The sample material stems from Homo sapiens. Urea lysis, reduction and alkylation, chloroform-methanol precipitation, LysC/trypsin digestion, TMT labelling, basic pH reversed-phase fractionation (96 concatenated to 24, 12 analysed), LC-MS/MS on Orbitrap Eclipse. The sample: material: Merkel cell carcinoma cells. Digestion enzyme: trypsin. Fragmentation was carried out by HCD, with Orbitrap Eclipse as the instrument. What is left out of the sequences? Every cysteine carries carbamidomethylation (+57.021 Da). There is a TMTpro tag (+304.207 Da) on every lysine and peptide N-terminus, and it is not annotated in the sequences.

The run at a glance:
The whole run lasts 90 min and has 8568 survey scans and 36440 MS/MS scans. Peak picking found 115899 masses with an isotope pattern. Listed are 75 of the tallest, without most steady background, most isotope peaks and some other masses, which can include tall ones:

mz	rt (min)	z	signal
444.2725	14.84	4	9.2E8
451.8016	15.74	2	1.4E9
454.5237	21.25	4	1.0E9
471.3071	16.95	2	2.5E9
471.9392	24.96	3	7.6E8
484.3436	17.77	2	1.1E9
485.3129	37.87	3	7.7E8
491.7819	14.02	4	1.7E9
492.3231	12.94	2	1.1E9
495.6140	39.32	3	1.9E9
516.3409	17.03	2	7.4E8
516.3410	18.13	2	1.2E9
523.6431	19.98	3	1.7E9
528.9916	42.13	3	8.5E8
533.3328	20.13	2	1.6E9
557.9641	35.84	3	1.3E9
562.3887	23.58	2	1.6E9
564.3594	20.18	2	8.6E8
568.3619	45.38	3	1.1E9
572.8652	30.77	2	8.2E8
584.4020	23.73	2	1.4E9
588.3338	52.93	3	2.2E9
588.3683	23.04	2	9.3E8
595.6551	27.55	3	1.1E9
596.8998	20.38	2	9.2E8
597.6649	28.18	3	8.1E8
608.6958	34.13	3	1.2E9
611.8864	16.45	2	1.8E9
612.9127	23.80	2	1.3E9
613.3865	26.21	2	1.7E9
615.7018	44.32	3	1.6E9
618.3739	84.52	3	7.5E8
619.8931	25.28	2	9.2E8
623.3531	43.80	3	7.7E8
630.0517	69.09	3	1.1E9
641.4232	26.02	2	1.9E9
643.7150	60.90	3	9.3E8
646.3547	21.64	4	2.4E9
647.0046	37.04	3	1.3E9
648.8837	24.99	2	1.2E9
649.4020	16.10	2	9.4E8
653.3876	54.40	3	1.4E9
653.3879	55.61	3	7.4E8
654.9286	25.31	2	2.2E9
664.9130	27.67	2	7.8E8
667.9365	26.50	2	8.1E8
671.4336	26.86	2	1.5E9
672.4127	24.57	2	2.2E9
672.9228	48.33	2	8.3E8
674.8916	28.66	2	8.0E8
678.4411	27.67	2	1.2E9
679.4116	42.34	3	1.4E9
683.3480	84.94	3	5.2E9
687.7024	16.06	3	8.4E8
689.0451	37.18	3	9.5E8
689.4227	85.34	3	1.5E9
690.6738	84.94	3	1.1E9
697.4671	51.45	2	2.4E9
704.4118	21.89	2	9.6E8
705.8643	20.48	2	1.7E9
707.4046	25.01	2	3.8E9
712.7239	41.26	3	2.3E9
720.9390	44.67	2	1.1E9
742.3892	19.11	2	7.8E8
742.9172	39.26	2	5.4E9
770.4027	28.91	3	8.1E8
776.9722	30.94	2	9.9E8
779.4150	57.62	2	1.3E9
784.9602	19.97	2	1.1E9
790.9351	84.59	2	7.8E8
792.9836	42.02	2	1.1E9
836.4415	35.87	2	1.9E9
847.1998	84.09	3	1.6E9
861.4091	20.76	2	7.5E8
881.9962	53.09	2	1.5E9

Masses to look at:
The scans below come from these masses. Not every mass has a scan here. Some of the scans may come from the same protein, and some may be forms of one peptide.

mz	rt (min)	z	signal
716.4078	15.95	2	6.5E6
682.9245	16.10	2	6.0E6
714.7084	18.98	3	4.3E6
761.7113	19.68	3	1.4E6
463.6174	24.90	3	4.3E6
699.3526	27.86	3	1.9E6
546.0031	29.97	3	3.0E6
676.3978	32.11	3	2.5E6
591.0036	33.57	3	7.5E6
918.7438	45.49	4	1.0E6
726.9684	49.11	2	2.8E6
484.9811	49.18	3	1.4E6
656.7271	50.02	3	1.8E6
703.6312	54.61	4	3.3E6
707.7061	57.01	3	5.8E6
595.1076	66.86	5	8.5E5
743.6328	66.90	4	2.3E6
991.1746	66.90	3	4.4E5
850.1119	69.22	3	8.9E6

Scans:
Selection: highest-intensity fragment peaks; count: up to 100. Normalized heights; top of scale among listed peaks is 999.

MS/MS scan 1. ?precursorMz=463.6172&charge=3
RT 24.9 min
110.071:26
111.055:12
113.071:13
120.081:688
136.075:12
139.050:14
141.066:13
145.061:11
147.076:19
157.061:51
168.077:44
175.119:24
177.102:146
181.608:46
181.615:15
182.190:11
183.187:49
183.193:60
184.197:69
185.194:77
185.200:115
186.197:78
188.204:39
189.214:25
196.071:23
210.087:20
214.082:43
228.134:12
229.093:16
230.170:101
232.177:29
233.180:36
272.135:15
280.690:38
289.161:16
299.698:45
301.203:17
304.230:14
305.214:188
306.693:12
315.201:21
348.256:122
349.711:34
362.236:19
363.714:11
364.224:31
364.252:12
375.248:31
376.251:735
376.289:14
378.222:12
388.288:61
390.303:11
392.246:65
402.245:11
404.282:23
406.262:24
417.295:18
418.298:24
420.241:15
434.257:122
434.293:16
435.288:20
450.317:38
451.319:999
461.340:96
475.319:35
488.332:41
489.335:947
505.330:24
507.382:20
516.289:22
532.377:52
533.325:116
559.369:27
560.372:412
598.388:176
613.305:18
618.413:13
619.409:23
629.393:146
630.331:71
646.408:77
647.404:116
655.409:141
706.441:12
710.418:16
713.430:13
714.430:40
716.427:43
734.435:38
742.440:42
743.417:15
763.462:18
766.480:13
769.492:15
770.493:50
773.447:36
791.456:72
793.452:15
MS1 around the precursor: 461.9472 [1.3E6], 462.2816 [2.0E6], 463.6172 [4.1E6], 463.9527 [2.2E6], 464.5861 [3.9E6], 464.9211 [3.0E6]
Interpretation: ALASSGFK
Estimated confidence: firm
Source protein: Interferon regulatory factor 2-binding protein 1 (IRF2BP1, Q8IU81)
Fragment assignments: 451.319 = y(1) | 489.335 = b(2) | 376.251 = b(1) | 120.081 = F immonium | 560.372 = b(3) | 305.214 = intact tag | 598.388 = y(2) | 629.393 = b(4)-H2O | 655.409 = y(3) | 348.256 = a(1) | 647.404 = b(4) | 461.340 = a(2) | 791.456 = b(6) | 532.377 = a(3) | 299.698 = y(2) 2+ | 716.427 = b(5)-H2O | 742.440 = y(4) | 734.435 = b(5) | 773.447 = b(6)-H2O | 619.409 = a(4) | 763.462 = a(6) | 434.293 = y(1)-NH3 | 706.441 = a(5) | 145.061 = SG internal

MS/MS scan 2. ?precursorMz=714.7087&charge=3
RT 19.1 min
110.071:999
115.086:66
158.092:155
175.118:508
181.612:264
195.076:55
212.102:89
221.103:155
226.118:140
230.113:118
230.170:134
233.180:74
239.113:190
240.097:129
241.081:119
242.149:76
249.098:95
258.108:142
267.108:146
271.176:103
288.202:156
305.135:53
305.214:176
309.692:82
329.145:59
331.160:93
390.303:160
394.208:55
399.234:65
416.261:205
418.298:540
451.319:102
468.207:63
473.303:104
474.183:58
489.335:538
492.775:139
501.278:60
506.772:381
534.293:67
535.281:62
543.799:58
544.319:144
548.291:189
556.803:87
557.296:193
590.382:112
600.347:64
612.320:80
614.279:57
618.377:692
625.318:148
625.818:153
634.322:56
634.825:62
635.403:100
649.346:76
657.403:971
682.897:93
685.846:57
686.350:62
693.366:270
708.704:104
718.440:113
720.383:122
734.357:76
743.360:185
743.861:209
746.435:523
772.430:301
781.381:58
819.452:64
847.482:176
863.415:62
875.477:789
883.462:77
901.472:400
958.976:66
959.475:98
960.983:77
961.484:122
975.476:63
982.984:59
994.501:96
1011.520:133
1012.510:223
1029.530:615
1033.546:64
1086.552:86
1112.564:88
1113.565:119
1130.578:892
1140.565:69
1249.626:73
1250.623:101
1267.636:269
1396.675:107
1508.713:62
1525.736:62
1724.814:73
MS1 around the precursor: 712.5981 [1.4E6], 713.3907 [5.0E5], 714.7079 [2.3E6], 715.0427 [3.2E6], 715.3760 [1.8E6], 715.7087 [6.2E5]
Interpretation: IAEQEHTQEDLQQLR
Estimated confidence: firm
Source protein: Microtubule-actin cross-linking factor 1, isoforms 1/2/3/4/5 (MACF1, Q9UPN3)
Fragment assignments: 110.071 = H immonium | 657.403 = y(5) | 1130.578 = y(9) | 875.477 = b(5) | 618.377 = b(3) | 1029.530 = y(8) | 418.298 = b(1) | 489.335 = b(2) | 746.435 = b(4) | 175.118 = y(1) | 901.472 = y(7) | 506.772 = b(6) 2+ | 772.430 = y(6) | 1267.636 = y(10) | 1012.510 = y(8)-NH3 | 743.861 = b(10) 2+ 13C | 416.261 = y(3) | 557.296 = b(7) 2+ | 239.113 = HT internal | 548.291 = b(7)-H2O 2+ | 743.360 = b(10) 2+ | 847.482 = a(5) | 305.214 = intact tag | 390.303 = a(1) | 288.202 = y(2) | 158.092 = y(1)-NH3 | 221.103 = HT-H2O internal | 625.818 = y(10)-H2O 2+ 13C | 625.318 = y(10)-H2O 2+ | 267.108 = EH internal | 544.319 = y(4) | 258.108 = EQ internal | 1011.520 = y(8)-H2O | 240.097 = EQ-H2O internal | 1113.565 = y(9)-H2O 13C | 230.113 = TQ internal | 718.440 = a(4) | 590.382 = a(3) | 1396.675 = y(11) | 708.704 = p-H2O 3+ | 271.176 = y(2)-NH3 | 1250.623 = y(10)-H2O 13C | 249.098 = EH-H2O internal | 212.102 = TQ-H2O internal | 1112.564 = y(9)-H2O | 612.320 = b(8)-H2O 2+ | 883.462 = y(7)-H2O | 242.149 = LQ internal | 734.357 = b(10)-H2O 2+ | 1249.626 = y(10)-H2O | 1724.814 = y(14) | 399.234 = y(3)-NH3 | 686.350 = b(9) 2+ 13C | 634.825 = y(10) 2+ 13C | 329.145 = AEQ internal | 474.183 = TQED internal | 685.846 = b(9) 2+ | 634.322 = y(10) 2+

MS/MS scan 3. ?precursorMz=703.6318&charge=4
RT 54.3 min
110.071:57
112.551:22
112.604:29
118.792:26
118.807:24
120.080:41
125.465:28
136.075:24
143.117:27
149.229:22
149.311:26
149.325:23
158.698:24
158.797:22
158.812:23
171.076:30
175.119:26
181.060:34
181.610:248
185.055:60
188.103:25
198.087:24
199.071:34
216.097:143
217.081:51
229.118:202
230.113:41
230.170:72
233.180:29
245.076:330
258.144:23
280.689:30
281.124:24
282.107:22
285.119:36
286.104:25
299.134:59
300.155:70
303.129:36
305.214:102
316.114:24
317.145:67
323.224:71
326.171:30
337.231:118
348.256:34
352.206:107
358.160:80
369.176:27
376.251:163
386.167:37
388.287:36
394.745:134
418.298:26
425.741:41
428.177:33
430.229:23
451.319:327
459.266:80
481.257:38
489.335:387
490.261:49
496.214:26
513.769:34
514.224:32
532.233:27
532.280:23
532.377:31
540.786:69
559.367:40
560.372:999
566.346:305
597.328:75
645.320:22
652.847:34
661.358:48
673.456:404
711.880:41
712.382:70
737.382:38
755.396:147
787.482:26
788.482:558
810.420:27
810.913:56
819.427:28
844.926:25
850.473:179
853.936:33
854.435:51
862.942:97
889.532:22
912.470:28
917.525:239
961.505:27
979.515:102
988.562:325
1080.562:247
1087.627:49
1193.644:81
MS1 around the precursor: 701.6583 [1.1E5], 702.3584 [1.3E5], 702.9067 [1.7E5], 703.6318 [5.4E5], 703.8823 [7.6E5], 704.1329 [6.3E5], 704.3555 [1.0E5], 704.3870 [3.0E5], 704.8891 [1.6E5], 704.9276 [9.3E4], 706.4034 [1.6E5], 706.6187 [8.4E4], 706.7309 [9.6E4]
Interpretation: ALALDEAVSQSTQITEFHDK
Estimated confidence: firm
Source protein: Microtubule-actin cross-linking factor 1, isoforms 1/2/3/4/5 (MACF1, Q9UPN3)
Fragment assignments: 560.372 = b(3) | 788.482 = b(5) | 673.456 = b(4) | 489.335 = b(2) | 245.076 = DE internal | 451.319 = y(1) | 988.562 = b(7) | 566.346 = y(2) | 1080.562 = y(6) | 917.525 = b(6) | 229.118 = LD internal | 850.473 = y(4) | 376.251 = b(1) | 755.396 = y(10) 2+ | 216.097 = SQ internal | 352.206 = y(3) 2+ | 305.214 = intact tag | 979.515 = y(5) | 862.942 = y(12) 2+ | 1193.644 = y(7) | 358.160 = LDE internal | 597.328 = y(7) 2+ | 712.382 = y(9) 2+ 13C | 300.155 = ALD internal | 540.786 = y(6) 2+ | 317.145 = QST internal | 299.134 = QST-H2O internal | 110.071 = H immonium | 810.913 = y(11)-NH3 2+ | 854.435 = y(12)-NH3 2+ | 217.081 = DE-CO internal | 1087.627 = b(8) | 490.261 = y(5) 2+ | 661.358 = y(8) 2+ | 120.080 = F immonium | 425.741 = y(4) 2+ | 230.113 = TQ internal | 711.880 = y(9) 2+ | 481.257 = y(5)-H2O 2+ | 285.119 = SQS-H2O internal | 303.129 = SQS internal | 348.256 = a(1) | 652.847 = y(8)-NH3 2+ | 853.936 = y(12)-H2O 2+ | 532.377 = a(3) | 819.427 = y(11) 2+ | 912.470 = y(13) 2+ | 961.505 = y(5)-H2O | 810.420 = y(11)-H2O 2+ | 188.103 = SQ-CO internal | 316.114 = DEA internal | 198.087 = SQ-H2O internal | 258.144 = AVS internal | 430.229 = STQI internal | 889.532 = a(6)

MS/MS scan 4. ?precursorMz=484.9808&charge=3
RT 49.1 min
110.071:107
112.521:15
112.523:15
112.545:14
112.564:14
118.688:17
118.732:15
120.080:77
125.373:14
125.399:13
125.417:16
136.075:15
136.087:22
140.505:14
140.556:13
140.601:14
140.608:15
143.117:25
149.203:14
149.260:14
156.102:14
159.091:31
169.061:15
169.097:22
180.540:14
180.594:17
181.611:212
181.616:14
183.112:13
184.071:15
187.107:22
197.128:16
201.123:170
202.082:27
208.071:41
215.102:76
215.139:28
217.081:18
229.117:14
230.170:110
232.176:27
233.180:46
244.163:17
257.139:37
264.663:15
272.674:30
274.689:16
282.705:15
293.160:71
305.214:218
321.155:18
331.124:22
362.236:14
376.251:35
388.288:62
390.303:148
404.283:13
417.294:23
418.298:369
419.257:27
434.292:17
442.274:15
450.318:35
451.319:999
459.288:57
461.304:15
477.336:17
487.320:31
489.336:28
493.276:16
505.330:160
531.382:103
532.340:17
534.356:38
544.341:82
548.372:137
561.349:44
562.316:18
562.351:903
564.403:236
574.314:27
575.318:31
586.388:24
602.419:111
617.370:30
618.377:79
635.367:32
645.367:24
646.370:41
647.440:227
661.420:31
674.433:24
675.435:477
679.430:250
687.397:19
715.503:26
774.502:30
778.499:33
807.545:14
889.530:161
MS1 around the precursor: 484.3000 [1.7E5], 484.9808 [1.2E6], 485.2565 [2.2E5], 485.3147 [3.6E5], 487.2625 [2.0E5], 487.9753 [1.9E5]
Interpretation: LSGIVDIK
Estimated confidence: firm
Source protein: Tudor domain-containing protein 3 (TDRD3, Q9H7E2)
Fragment assignments: 451.319 = y(1) | 562.351 = b(3) | 675.435 = b(4) | 418.298 = b(1) | 679.430 = y(3) | 564.403 = y(2) | 647.440 = a(4) | 305.214 = intact tag | 201.123 = DI-CO internal | 889.530 = b(6) | 505.330 = b(2) | 390.303 = a(1) | 544.341 = b(3)-H2O | 215.102 = VD internal | 534.356 = a(3) | 778.499 = y(4) | 661.420 = y(3)-H2O | 487.320 = b(2)-H2O | 774.502 = b(5) | 187.107 = VD-CO internal | 477.336 = a(2) | 434.292 = y(1)-NH3 | 282.705 = y(2) 2+ | 229.117 = DI internal

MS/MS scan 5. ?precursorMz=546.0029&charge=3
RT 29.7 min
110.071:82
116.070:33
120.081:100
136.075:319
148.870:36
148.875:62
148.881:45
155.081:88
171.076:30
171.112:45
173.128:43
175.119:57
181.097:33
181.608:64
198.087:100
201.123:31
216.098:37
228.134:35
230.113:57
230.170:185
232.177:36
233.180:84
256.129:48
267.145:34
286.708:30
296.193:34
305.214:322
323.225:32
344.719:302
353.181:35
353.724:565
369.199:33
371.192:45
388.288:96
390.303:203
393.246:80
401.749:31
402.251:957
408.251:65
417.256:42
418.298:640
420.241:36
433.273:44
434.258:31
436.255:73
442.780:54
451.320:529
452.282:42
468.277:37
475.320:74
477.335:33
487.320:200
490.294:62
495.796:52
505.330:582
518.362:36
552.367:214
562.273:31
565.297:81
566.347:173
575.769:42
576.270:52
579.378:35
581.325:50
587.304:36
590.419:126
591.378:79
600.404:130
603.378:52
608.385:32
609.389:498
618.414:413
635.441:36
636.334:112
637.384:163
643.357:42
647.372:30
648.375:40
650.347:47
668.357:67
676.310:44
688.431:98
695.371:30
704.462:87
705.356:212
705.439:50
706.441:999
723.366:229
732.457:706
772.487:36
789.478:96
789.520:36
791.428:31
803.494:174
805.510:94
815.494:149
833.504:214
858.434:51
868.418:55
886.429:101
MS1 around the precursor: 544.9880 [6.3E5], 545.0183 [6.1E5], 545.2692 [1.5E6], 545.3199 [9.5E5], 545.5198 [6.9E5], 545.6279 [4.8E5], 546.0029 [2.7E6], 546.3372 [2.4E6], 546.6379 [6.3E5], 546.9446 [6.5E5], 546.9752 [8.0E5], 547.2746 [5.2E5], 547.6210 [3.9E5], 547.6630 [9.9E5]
Interpretation: ISLNTPPGTK
Estimated confidence: firm
Source protein: Tudor domain-containing protein 3 (TDRD3, Q9H7E2)
Fragment assignments: 706.441 = y(4) | 402.251 = y(5) 2+ | 732.457 = b(4) | 418.298 = b(1) | 505.330 = b(2) | 353.724 = y(4) 2+ | 451.320 = y(1) | 609.389 = y(3) | 618.414 = b(3) | 305.214 = intact tag | 344.719 = y(4)-H2O 2+ | 552.367 = y(2) | 833.504 = b(5) | 390.303 = a(1) | 487.320 = b(2)-H2O | 803.494 = y(5) | 815.494 = b(5)-H2O | 600.404 = b(3)-H2O | 590.419 = a(3) | 198.087 = NT-H2O internal | 688.431 = y(4)-H2O | 805.510 = a(5) | 155.081 = PG internal | 704.462 = a(4) | 393.246 = y(5)-H2O 2+ | 591.378 = y(3)-H2O | 256.129 = PGT internal | 173.128 = SL-CO internal | 216.098 = NT internal | 353.181 = TPPG internal | 228.134 = LN internal | 296.193 = y(3)-H2O 2+ | 477.335 = a(2) | 201.123 = SL internal

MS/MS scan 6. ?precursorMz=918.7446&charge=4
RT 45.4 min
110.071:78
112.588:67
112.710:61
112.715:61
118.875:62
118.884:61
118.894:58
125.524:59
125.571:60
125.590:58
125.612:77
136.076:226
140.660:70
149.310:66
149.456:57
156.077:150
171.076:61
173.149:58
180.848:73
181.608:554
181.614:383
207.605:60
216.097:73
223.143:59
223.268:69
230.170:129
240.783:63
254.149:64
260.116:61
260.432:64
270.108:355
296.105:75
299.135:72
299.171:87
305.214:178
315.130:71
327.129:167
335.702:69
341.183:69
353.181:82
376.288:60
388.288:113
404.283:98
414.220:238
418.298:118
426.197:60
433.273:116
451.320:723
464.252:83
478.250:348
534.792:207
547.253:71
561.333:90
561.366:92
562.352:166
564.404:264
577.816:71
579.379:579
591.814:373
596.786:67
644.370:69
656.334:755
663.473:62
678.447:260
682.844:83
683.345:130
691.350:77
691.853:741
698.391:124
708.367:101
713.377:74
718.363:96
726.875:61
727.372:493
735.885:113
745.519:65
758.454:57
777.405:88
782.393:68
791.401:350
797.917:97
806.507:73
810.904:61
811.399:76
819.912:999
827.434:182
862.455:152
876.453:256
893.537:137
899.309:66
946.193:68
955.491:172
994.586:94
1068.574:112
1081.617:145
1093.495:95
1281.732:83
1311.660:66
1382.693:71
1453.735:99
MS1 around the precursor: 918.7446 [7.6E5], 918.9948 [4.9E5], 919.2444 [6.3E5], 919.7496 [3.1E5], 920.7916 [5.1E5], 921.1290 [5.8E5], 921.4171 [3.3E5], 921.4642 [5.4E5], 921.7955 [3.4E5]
Interpretation: QQHEQLNEAAQGILTGPGDVSLSTSQVQK
Estimated confidence: firm
Source protein: Microtubule-actin cross-linking factor 1, isoforms 1/2/3/4/5 (MACF1, Q9UPN3)
Fragment assignments: 819.912 = b(12) 2+ | 656.334 = b(8) 2+ | 691.853 = b(9) 2+ | 451.320 = y(1) | 579.379 = y(2) | 727.372 = b(10) 2+ | 591.814 = b(7) 2+ | 270.108 = PGD internal | 791.401 = b(11) 2+ | 478.250 = b(5) 2+ | 678.447 = y(3) | 876.453 = b(13) 2+ | 414.220 = b(4) 2+ | 534.792 = b(6) 2+ | 827.434 = b(4) | 305.214 = intact tag | 955.491 = b(5) | 327.129 = GPGD internal | 562.352 = y(2)-NH3 | 1081.617 = y(7) | 893.537 = y(5) | 683.345 = b(9)-NH3 2+ | 698.391 = b(3) | 433.273 = b(1) | 1068.574 = b(6) | 1453.735 = b(10) | 718.363 = b(10)-H2O 2+ | 994.586 = y(6) | 561.366 = y(2)-H2O | 561.333 = b(2) | 299.171 = QGI internal | 682.844 = b(9)-H2O 2+ | 1281.732 = y(9) | 110.071 = H immonium | 811.399 = b(12)-NH3 2+ | 806.507 = y(4) | 216.097 = SQ internal | 315.130 = NEA internal | 1382.693 = b(9) | 341.183 = b(3)-NH3 2+ | 782.393 = b(11)-H2O 2+ | 1311.660 = b(8) | 810.904 = b(12)-H2O 2+

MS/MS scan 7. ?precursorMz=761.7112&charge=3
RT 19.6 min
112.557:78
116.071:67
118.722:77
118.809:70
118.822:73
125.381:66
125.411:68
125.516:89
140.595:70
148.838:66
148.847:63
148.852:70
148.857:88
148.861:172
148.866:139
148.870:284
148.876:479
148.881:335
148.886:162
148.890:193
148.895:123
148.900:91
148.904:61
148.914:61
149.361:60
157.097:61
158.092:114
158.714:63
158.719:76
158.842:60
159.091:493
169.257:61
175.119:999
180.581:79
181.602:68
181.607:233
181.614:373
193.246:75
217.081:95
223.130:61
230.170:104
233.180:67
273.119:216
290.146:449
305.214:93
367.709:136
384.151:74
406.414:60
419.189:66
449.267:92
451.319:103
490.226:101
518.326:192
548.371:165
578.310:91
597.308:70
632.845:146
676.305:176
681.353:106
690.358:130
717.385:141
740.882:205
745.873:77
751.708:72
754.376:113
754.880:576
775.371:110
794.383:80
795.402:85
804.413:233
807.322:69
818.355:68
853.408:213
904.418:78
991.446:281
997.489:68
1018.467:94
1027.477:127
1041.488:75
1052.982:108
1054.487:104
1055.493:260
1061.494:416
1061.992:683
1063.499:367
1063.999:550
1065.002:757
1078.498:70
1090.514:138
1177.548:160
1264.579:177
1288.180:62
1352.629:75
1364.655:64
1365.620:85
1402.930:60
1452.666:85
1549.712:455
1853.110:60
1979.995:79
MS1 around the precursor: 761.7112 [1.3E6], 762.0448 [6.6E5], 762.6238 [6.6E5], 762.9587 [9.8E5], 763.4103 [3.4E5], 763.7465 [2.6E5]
Interpretation: GSERPSTSSVSEVWAEDR
Estimated confidence: firm
Source protein: Tudor domain-containing protein 3 (TDRD3, Q9H7E2)
Fragment assignments: 175.119 = y(1) | 754.880 = b(12) 2+ | 159.091 = W immonium | 1549.712 = y(14) | 290.146 = y(2) | 991.446 = y(8) | 804.413 = b(13) 2+ | 273.119 = y(2)-NH3 | 853.408 = y(15) 2+ | 1264.579 = y(11) | 676.305 = y(5) | 1177.548 = y(10) | 717.385 = b(4)-NH3 | 1090.514 = y(9) | 367.709 = b(4) 2+ | 690.358 = b(11) 2+ | 158.092 = y(1)-NH3 | 775.371 = y(6) | 681.353 = b(11)-H2O 2+ | 490.226 = y(4) | 305.214 = intact tag | 449.267 = b(2) | 578.310 = b(3) | 795.402 = b(13)-H2O 2+ | 1365.620 = y(12) | 1452.666 = y(13) | 904.418 = y(7) | 745.873 = b(12)-H2O 2+ | 597.308 = b(9) 2+ | 997.489 = b(16) 2+ | 419.189 = y(3)

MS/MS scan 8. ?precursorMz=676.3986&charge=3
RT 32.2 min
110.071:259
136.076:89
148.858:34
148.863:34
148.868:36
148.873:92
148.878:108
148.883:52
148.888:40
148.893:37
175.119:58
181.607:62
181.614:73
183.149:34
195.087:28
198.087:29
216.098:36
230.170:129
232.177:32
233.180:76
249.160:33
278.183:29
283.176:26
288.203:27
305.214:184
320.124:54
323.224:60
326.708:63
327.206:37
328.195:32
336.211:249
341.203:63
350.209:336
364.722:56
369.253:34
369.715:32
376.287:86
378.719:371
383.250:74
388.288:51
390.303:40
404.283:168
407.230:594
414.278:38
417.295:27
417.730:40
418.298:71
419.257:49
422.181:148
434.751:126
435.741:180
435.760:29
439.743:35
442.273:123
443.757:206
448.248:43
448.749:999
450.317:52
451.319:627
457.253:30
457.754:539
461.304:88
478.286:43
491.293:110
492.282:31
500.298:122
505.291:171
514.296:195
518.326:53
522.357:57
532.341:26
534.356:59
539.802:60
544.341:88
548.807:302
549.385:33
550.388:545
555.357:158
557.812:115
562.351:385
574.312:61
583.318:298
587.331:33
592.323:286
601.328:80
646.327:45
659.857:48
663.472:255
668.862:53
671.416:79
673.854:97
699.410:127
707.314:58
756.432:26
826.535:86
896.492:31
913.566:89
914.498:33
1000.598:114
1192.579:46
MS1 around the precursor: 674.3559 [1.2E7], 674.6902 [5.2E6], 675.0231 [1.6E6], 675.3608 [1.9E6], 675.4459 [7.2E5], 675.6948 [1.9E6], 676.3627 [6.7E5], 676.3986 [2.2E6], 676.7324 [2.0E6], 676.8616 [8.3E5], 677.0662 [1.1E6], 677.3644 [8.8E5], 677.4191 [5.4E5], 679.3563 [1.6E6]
Interpretation: VGTHGGTLSSYIVK
Estimated confidence: firm
Source protein: WD repeat-containing protein 70 (WDR70, Q9NW82)
Fragment assignments: 448.749 = b(7)-H2O 2+ | 451.319 = y(1) | 407.230 = b(6) 2+ | 550.388 = y(2) | 457.754 = b(7) 2+ | 562.351 = b(3) | 378.719 = b(5) 2+ | 350.209 = b(4) 2+ | 548.807 = b(9)-H2O 2+ | 592.323 = b(10)-H2O 2+ | 110.071 = H immonium | 663.472 = y(3) | 514.296 = b(8) 2+ | 305.214 = intact tag | 505.291 = b(8)-H2O 2+ | 404.283 = b(1) | 699.410 = b(4) | 557.812 = b(9) 2+ | 1000.598 = y(6) | 673.854 = b(11)-H2O 2+ | 136.076 = Y immonium | 913.566 = y(5) | 461.304 = b(2) | 544.341 = b(3)-H2O | 826.535 = y(4) | 376.287 = a(1) | 601.328 = b(10) 2+ | 671.416 = a(4) | 341.203 = b(4)-H2O 2+ | 534.356 = a(3) | 216.098 = GGT internal | 914.498 = b(7) | 369.715 = b(5)-H2O 2+ | 896.492 = b(7)-H2O | 198.087 = GGT-H2O internal | 195.087 = HG internal | 756.432 = b(5)

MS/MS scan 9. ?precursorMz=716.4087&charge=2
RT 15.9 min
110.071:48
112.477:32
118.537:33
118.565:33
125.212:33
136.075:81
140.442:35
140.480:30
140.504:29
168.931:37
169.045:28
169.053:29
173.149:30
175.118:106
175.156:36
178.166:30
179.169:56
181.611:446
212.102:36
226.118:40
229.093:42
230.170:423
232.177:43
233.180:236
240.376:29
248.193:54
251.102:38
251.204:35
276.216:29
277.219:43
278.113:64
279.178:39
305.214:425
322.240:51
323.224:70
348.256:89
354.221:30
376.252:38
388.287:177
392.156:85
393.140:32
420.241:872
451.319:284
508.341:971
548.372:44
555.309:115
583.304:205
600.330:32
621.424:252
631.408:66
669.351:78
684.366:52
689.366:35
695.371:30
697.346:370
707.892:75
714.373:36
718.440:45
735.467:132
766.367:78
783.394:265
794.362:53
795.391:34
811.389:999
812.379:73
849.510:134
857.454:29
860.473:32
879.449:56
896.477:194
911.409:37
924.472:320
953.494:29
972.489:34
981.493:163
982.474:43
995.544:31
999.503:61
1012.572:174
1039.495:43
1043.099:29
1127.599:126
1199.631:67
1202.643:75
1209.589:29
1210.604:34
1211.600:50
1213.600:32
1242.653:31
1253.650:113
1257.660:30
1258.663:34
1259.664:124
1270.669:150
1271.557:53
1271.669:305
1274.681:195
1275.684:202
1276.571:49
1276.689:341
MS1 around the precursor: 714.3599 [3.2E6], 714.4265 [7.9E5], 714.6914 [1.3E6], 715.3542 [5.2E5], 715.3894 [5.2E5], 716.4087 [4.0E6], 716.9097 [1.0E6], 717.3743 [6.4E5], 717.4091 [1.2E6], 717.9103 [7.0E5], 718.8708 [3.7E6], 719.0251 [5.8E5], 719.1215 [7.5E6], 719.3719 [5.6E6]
Interpretation: DYNNIGK
Estimated confidence: firm
Source protein: Protein strawberry notch homolog 1 (SBNO1, A3KN83)
Fragment assignments: 811.389 = b(4) | 508.341 = y(2) | 420.241 = b(1) | 305.214 = intact tag | 697.346 = b(3) | 924.472 = b(5) | 451.319 = y(1) | 783.394 = a(4) | 621.424 = y(3) | 583.304 = b(2) | 896.477 = a(5) | 1012.572 = y(6) | 981.493 = b(6) | 849.510 = y(5) | 735.467 = y(4) | 555.309 = a(2) | 392.156 = YNN internal | 136.075 = Y immonium | 669.351 = a(3) | 707.892 = p-NH3 2+ | 278.113 = YN internal | 794.362 = b(4)-NH3 | 718.440 = y(4)-NH3 | 229.093 = NN internal | 995.544 = y(6)-NH3 | 953.494 = a(6)

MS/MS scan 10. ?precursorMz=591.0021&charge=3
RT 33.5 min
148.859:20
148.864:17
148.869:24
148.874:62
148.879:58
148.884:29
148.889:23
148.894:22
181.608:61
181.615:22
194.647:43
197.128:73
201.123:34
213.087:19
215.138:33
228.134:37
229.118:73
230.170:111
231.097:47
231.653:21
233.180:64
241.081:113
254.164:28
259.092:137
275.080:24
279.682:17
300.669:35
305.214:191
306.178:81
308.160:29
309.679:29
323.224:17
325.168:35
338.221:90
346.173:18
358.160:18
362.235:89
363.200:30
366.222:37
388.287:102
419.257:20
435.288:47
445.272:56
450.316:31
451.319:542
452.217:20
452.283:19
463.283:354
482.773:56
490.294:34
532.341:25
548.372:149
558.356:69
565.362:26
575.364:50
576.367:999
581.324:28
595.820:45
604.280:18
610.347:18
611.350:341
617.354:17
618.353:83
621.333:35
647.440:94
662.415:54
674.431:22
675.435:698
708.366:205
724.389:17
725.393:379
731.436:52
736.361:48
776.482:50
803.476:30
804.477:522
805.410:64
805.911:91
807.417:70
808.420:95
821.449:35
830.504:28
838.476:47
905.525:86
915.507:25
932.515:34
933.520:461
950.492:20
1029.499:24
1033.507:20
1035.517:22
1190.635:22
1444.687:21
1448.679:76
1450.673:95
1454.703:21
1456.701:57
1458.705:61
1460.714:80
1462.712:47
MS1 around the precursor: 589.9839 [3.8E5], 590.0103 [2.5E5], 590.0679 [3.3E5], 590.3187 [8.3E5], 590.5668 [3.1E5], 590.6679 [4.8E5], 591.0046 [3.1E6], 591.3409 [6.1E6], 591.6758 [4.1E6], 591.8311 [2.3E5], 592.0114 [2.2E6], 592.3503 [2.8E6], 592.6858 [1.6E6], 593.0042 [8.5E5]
Interpretation: GTLVEEINCK
Estimated confidence: firm
Source protein: Microtubule-actin cross-linking factor 1, isoforms 1/2/3/4/5 (MACF1, Q9UPN3)
Fragment assignments: 576.367 = b(3) | 675.435 = b(4) | 451.319 = y(1) | 804.477 = b(5) | 933.520 = b(6) | 725.393 = y(3) | 463.283 = b(2) | 611.350 = y(2) | 708.366 = y(3)-NH3 | 305.214 = intact tag | 548.372 = a(3) | 259.092 = EE internal | 241.081 = EE-H2O internal | 647.440 = a(4) | 362.235 = b(1) | 905.525 = a(6) | 306.178 = y(2) 2+ | 197.128 = TL-H2O internal | 229.118 = VE internal | 558.356 = b(3)-H2O | 445.272 = b(2)-H2O | 776.482 = a(5) | 231.097 = EE-CO internal | 838.476 = y(4) | 435.288 = a(2) | 228.134 = IN internal | 821.449 = y(4)-NH3 | 201.123 = VE-CO internal | 215.138 = TL internal | 363.200 = y(3) 2+ | 915.507 = b(6)-H2O | 275.080 = NC internal | 950.492 = y(5)-NH3 | 358.160 = VEE internal

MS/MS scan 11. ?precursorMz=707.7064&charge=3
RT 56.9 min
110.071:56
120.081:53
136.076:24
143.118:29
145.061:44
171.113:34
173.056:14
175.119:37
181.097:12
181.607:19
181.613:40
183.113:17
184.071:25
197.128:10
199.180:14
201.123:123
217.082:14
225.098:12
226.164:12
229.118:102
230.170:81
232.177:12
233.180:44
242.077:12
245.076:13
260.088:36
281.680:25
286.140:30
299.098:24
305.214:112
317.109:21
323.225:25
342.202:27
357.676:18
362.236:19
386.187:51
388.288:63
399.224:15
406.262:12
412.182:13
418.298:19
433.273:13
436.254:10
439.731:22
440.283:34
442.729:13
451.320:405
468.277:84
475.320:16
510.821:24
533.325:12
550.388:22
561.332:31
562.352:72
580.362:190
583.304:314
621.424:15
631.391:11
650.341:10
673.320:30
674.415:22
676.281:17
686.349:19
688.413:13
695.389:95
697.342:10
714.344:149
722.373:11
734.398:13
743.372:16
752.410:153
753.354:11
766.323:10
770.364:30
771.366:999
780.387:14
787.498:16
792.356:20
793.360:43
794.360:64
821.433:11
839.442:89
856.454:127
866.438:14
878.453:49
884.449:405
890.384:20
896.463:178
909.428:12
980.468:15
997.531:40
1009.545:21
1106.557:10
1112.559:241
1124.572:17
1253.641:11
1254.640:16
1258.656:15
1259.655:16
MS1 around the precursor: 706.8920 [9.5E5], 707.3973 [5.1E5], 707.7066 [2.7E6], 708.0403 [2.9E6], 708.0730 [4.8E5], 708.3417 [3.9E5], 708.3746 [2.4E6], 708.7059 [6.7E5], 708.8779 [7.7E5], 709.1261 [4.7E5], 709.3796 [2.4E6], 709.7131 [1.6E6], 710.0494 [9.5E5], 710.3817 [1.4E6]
Interpretation: YDMGILDLGSGDEK
Estimated confidence: firm
Source protein: Protein strawberry notch homolog 1 (SBNO1, A3KN83)
Fragment assignments: 771.366 = b(4) | 884.449 = b(5) | 451.320 = y(1) | 583.304 = b(2) | 1112.559 = b(7) | 580.362 = y(2) | 896.463 = y(6) | 752.410 = y(4) | 714.344 = b(3) | 856.454 = a(5) | 201.123 = LD-CO internal | 305.214 = intact tag | 229.118 = LD internal | 695.389 = y(3) | 839.442 = y(5) | 468.277 = b(1) | 562.352 = y(2)-H2O | 878.453 = y(6)-H2O | 145.061 = GS internal | 997.531 = b(6) | 260.088 = SGD internal | 440.283 = a(1) | 171.113 = GI internal | 286.140 = DLG internal | 143.118 = GI-CO internal | 342.202 = ILD internal | 281.680 = y(2)-H2O 2+ | 136.076 = Y immonium | 439.731 = y(6)-H2O 2+ | 1009.545 = y(7) | 317.109 = GSGD internal | 686.349 = a(3) | 1124.572 = y(8) | 743.372 = a(4) | 399.224 = GILD internal | 866.438 = b(5)-H2O | 217.082 = DE-CO internal | 173.056 = GD internal | 734.398 = y(4)-H2O | 245.076 = DE internal | 242.077 = SGD-H2O internal | 226.164 = y(1) 2+ | 821.433 = y(5)-H2O | 753.354 = b(4)-H2O | 1106.557 = y(8)-H2O

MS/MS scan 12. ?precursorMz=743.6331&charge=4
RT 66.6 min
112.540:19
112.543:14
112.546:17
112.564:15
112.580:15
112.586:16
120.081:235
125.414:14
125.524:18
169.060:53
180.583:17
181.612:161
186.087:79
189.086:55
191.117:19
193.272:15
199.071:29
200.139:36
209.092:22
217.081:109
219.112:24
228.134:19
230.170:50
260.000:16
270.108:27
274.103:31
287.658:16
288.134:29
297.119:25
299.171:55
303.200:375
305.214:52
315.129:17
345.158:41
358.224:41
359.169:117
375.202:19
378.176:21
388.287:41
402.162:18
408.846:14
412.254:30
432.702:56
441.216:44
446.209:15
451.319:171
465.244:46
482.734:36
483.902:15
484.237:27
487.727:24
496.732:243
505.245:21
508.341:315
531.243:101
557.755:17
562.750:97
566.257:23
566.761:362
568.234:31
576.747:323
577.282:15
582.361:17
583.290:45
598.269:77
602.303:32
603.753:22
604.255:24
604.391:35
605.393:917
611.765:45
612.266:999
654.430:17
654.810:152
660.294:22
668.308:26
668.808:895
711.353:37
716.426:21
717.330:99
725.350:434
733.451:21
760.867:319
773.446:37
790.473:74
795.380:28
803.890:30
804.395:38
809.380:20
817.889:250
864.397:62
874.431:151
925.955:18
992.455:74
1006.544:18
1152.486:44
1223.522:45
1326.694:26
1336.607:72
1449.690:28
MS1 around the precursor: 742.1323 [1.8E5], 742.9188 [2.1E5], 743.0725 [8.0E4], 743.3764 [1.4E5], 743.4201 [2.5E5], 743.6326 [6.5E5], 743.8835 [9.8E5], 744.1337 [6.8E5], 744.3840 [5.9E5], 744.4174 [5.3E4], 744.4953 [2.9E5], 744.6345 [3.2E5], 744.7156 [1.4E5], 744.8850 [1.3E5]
Interpretation: CHDFQCALLANLFASEGQPGK
Estimated confidence: firm
Source protein: Ester hydrolase C11orf54 (C11orf54, Q9H0W9)
Fragment assignments: 612.266 = b(7) 2+ | 605.393 = y(3) | 668.808 = b(8) 2+ | 725.350 = b(9) 2+ | 303.200 = y(3) 2+ | 576.747 = b(6) 2+ | 760.867 = b(10) 2+ | 508.341 = y(2) | 817.889 = b(11) 2+ | 496.732 = b(5) 2+ | 120.081 = F immonium | 451.319 = y(1) | 874.431 = b(12) 2+ | 359.169 = b(3) 2+ | 217.081 = SE internal | 717.330 = b(3) | 186.087 = AN internal | 992.455 = b(5) | 790.473 = y(5) | 1336.607 = b(8) | 864.397 = b(4) | 432.702 = b(4) 2+ | 189.086 = SE-CO internal | 299.171 = LAN internal | 305.214 = intact tag | 465.244 = b(1) | 1223.522 = b(7) | 1152.486 = b(6) | 345.158 = CAL internal | 773.446 = y(5)-NH3 | 200.139 = NL-CO internal | 602.303 = b(2) | 568.234 = b(6)-NH3 2+ | 274.103 = SEG internal | 412.254 = LLAN internal | 199.071 = SE-H2O internal | 1449.690 = b(9) | 297.119 = EGQ-H2O internal | 604.255 = b(7)-NH3 2+ 13C | 219.112 = FA internal | 487.727 = b(5)-H2O 2+ | 603.753 = b(7)-NH3 2+ | 660.294 = b(8)-NH3 2+ | 733.451 = y(4) | 716.426 = y(4)-NH3 | 809.380 = b(11)-NH3 2+ | 375.202 = NLF internal | 191.117 = FA-CO internal | 228.134 = NL internal | 1006.544 = y(7) | 402.162 = SEGQ internal | 315.129 = EGQ internal

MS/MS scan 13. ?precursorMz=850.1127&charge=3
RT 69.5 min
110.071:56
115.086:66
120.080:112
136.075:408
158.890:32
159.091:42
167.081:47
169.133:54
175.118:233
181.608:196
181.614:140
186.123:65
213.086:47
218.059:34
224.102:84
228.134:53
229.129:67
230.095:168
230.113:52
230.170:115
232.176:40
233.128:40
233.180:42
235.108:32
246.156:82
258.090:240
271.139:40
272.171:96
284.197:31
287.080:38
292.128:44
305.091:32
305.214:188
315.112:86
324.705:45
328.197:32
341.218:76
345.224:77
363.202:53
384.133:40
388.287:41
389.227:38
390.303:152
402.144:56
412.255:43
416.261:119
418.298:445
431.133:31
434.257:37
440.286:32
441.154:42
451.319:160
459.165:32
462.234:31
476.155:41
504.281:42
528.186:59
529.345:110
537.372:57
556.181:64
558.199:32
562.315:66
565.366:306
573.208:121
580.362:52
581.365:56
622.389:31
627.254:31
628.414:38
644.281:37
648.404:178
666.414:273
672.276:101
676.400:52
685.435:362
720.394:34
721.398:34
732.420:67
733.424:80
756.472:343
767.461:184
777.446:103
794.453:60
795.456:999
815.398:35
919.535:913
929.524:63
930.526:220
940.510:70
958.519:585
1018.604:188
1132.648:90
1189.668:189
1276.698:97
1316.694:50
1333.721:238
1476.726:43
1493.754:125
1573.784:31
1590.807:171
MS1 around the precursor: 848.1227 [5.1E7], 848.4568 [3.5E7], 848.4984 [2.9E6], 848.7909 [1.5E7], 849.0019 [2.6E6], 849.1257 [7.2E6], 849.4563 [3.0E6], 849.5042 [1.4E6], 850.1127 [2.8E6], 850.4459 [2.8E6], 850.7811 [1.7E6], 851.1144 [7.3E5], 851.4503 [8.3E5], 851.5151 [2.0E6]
Interpretation: LFTEYPCGSGNVYAGVLAVAR
Estimated confidence: firm
Source protein: Interferon regulatory factor 2-binding protein 1 (IRF2BP1, Q8IU81)
Fragment assignments: 795.456 = b(4) | 919.535 = y(9) | 958.519 = b(5) | 418.298 = b(1) | 136.075 = Y immonium | 685.435 = y(7) | 756.472 = y(8) | 565.366 = b(2) | 666.414 = b(3) | 258.090 = PC internal | 1333.721 = y(14) | 175.118 = y(1) | 930.526 = a(5) | 1189.668 = y(12) | 305.214 = intact tag | 1018.604 = y(10) | 767.461 = a(4) | 648.404 = b(3)-H2O | 1590.807 = y(16) | 230.095 = PC-CO internal | 390.303 = a(1) | 1493.754 = y(15) | 573.208 = PCGSGN internal | 416.261 = y(4) | 120.080 = F immonium | 529.345 = y(5) | 777.446 = b(4)-H2O | 1276.698 = y(13) | 1132.648 = y(11) | 315.112 = PCG internal | 246.156 = y(2) | 345.224 = y(3) | 341.218 = AGVL internal | 940.510 = b(5)-H2O | 229.129 = y(2)-NH3 | 537.372 = a(2) | 402.144 = PCGS internal | 228.134 = AGV internal | 1316.694 = y(14)-NH3 | 292.128 = YAG internal | 1476.726 = y(15)-NH3 | 271.139 = GNV internal | 628.414 = y(6) | 287.080 = CGS-H2O internal | 218.059 = CG internal | 235.108 = YA internal | 328.197 = y(3)-NH3 | 305.091 = CGS internal | 459.165 = PCGSG internal | 1573.784 = y(16)-NH3 | 284.197 = VLA internal

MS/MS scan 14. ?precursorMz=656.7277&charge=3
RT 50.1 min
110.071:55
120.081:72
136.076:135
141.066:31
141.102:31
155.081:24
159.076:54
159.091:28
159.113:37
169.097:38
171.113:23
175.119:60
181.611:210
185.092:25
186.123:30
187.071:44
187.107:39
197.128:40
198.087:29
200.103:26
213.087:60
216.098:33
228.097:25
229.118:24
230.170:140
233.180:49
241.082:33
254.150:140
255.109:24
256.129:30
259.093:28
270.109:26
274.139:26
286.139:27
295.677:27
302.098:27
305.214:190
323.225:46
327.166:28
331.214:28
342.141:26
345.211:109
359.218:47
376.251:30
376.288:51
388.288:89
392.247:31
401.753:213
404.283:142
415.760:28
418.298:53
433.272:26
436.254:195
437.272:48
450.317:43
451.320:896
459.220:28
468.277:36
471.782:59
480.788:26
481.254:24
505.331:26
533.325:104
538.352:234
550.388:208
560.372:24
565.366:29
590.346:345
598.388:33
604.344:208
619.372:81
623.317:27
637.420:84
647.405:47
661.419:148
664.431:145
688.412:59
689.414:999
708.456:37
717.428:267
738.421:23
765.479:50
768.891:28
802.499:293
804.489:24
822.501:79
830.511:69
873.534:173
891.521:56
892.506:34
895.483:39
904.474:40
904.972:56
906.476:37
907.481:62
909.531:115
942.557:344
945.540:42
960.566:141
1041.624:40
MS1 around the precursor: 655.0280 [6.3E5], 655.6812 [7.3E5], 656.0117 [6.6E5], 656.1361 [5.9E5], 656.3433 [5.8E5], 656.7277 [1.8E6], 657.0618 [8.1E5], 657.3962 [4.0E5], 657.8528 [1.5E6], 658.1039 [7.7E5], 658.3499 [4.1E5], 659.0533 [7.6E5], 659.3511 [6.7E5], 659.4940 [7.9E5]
Interpretation: VEGVLASVSGTNVK
Estimated confidence: firm
Source protein: Protein strawberry notch homolog 1 (SBNO1, A3KN83)
Fragment assignments: 689.414 = b(4) | 451.320 = y(1) | 590.346 = b(3) | 942.557 = b(7)-H2O | 802.499 = b(5) | 550.388 = y(2) | 305.214 = intact tag | 873.534 = b(6) | 661.419 = a(4) | 664.431 = y(3) | 404.283 = b(1) | 960.566 = b(7) | 909.531 = y(6) | 533.325 = b(2) | 822.501 = y(5) | 891.521 = y(6)-H2O | 159.076 = AS internal | 376.288 = a(1) | 765.479 = y(4) | 647.405 = y(3)-NH3 | 187.071 = EG internal | 1041.624 = b(8)-H2O | 187.107 = SV internal | 169.097 = SV-H2O internal | 159.113 = SV-CO internal | 892.506 = y(6)-NH3 | 216.098 = TN internal | 141.066 = AS-H2O internal | 256.129 = SVS-H2O internal | 198.087 = TN-H2O internal | 286.139 = EGV internal | 274.139 = SVS internal | 505.331 = a(2) | 804.489 = y(5)-H2O

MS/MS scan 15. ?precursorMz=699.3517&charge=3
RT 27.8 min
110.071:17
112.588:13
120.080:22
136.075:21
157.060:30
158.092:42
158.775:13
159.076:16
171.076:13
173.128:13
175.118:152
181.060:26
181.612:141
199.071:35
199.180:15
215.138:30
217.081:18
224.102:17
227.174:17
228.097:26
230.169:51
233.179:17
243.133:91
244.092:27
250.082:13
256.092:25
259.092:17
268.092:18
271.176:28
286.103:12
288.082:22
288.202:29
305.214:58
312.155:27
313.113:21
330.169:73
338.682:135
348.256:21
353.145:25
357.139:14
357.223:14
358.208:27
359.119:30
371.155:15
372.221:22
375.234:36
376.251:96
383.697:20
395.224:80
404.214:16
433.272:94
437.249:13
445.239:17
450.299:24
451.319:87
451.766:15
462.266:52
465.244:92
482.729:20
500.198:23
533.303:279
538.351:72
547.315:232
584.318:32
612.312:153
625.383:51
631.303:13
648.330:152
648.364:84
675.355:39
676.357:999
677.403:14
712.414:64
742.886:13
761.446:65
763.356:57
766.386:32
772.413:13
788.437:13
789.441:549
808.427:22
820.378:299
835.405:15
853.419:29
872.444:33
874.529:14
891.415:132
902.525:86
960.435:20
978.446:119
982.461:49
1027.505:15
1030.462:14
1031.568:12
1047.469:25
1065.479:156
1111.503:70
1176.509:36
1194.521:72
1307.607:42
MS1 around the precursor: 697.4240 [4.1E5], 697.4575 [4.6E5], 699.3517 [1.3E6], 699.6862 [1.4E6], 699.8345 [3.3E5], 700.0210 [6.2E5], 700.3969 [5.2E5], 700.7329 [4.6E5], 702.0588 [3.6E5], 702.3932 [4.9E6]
Interpretation: AGNELLESSAGDDASSLR
Estimated confidence: firm
Source protein: Microtubule-actin cross-linking factor 1, isoforms 1/2/3/4/5 (MACF1, Q9UPN3)
Fragment assignments: 676.357 = b(4) | 789.441 = b(5) | 820.378 = y(8) | 533.303 = y(5) | 547.315 = b(3) | 1065.479 = y(11) | 648.330 = y(6) | 175.118 = y(1) | 891.415 = y(9) | 978.446 = y(10) | 376.251 = b(1) | 433.272 = b(2) | 243.133 = EL internal | 902.525 = b(6) | 648.364 = a(4) | 1194.521 = y(12) | 761.446 = a(5) | 305.214 = intact tag | 763.356 = y(7) | 462.266 = y(4) | 1307.607 = y(13) | 158.092 = y(1)-NH3 | 375.234 = y(3) | 1176.509 = y(12)-H2O | 199.071 = ES-H2O internal | 215.138 = EL-CO internal | 359.119 = AGDD internal | 288.202 = y(2) | 271.176 = y(2)-NH3 | 244.092 = NE internal | 358.208 = y(3)-NH3 | 1047.469 = y(11)-H2O | 288.082 = GDD internal | 348.256 = a(1) | 960.435 = y(10)-H2O | 217.081 = ES internal | 445.239 = y(4)-NH3 | 227.174 = LL internal | 159.076 = SA internal | 199.180 = LL-CO internal | 357.223 = y(3)-H2O | 874.529 = a(6) | 772.413 = b(5)-NH3 | 631.303 = y(6)-NH3 | 1031.568 = b(7)

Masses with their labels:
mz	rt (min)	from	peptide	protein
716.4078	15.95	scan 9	DYNNIGK	SBNO1
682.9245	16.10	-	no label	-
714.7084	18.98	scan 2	IAEQEHTQEDLQQLR	MACF1
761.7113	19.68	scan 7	GSERPSTSSVSEVWAEDR	TDRD3
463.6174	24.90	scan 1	ALASSGFK	IRF2BP1
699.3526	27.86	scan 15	AGNELLESSAGDDASSLR	MACF1
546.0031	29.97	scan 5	ISLNTPPGTK	TDRD3
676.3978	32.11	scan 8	VGTHGGTLSSYIVK	WDR70
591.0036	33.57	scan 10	GTLVEEINCK	MACF1
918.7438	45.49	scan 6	QQHEQLNEAAQGILTGPGDVSLSTSQVQK	MACF1
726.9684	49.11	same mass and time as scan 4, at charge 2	LSGIVDIK	TDRD3
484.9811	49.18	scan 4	LSGIVDIK	TDRD3
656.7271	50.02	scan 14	VEGVLASVSGTNVK	SBNO1
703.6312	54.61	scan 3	ALALDEAVSQSTQITEFHDK	MACF1
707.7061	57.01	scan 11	YDMGILDLGSGDEK	SBNO1
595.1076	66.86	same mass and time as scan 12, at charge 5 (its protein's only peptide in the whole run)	CHDFQCALLANLFASEGQPGK	C11orf54 (rests on one peptide)
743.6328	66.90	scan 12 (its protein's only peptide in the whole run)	CHDFQCALLANLFASEGQPGK	C11orf54 (rests on one peptide)
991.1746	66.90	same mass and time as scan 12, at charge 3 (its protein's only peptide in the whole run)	CHDFQCALLANLFASEGQPGK	C11orf54 (rests on one peptide)
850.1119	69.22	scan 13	LFTEYPCGSGNVYAGVLAVAR	IRF2BP1

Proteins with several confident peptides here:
- Scans 1 and 13: 2 peptides of Interferon regulatory factor 2-binding protein 1 (IRF2BP1, Q8IU81). These scans cover residues 274-294 and 307-314 of its 584 residues.
- Scans 2, 3, 6, 10 and 15: 5 peptides of Microtubule-actin cross-linking factor 1, isoforms 1/2/3/4/5 (MACF1, Q9UPN3). These scans cover residues 1091-1105, 4380-4389, 4632-4660, 5880-5899 and 6286-6303 of its 7388 residues.
- Scans 4, 5 and 7: 3 peptides of Tudor domain-containing protein 3 (TDRD3, Q9H7E2). These scans cover residues 24-33, 36-43 and 357-374 of its 651 residues.
- Scans 9, 11 and 14: 3 peptides of Protein strawberry notch homolog 1 (SBNO1, A3KN83). These scans cover residues 1099-1105, 1142-1155 and 1318-1331 of its 1393 residues.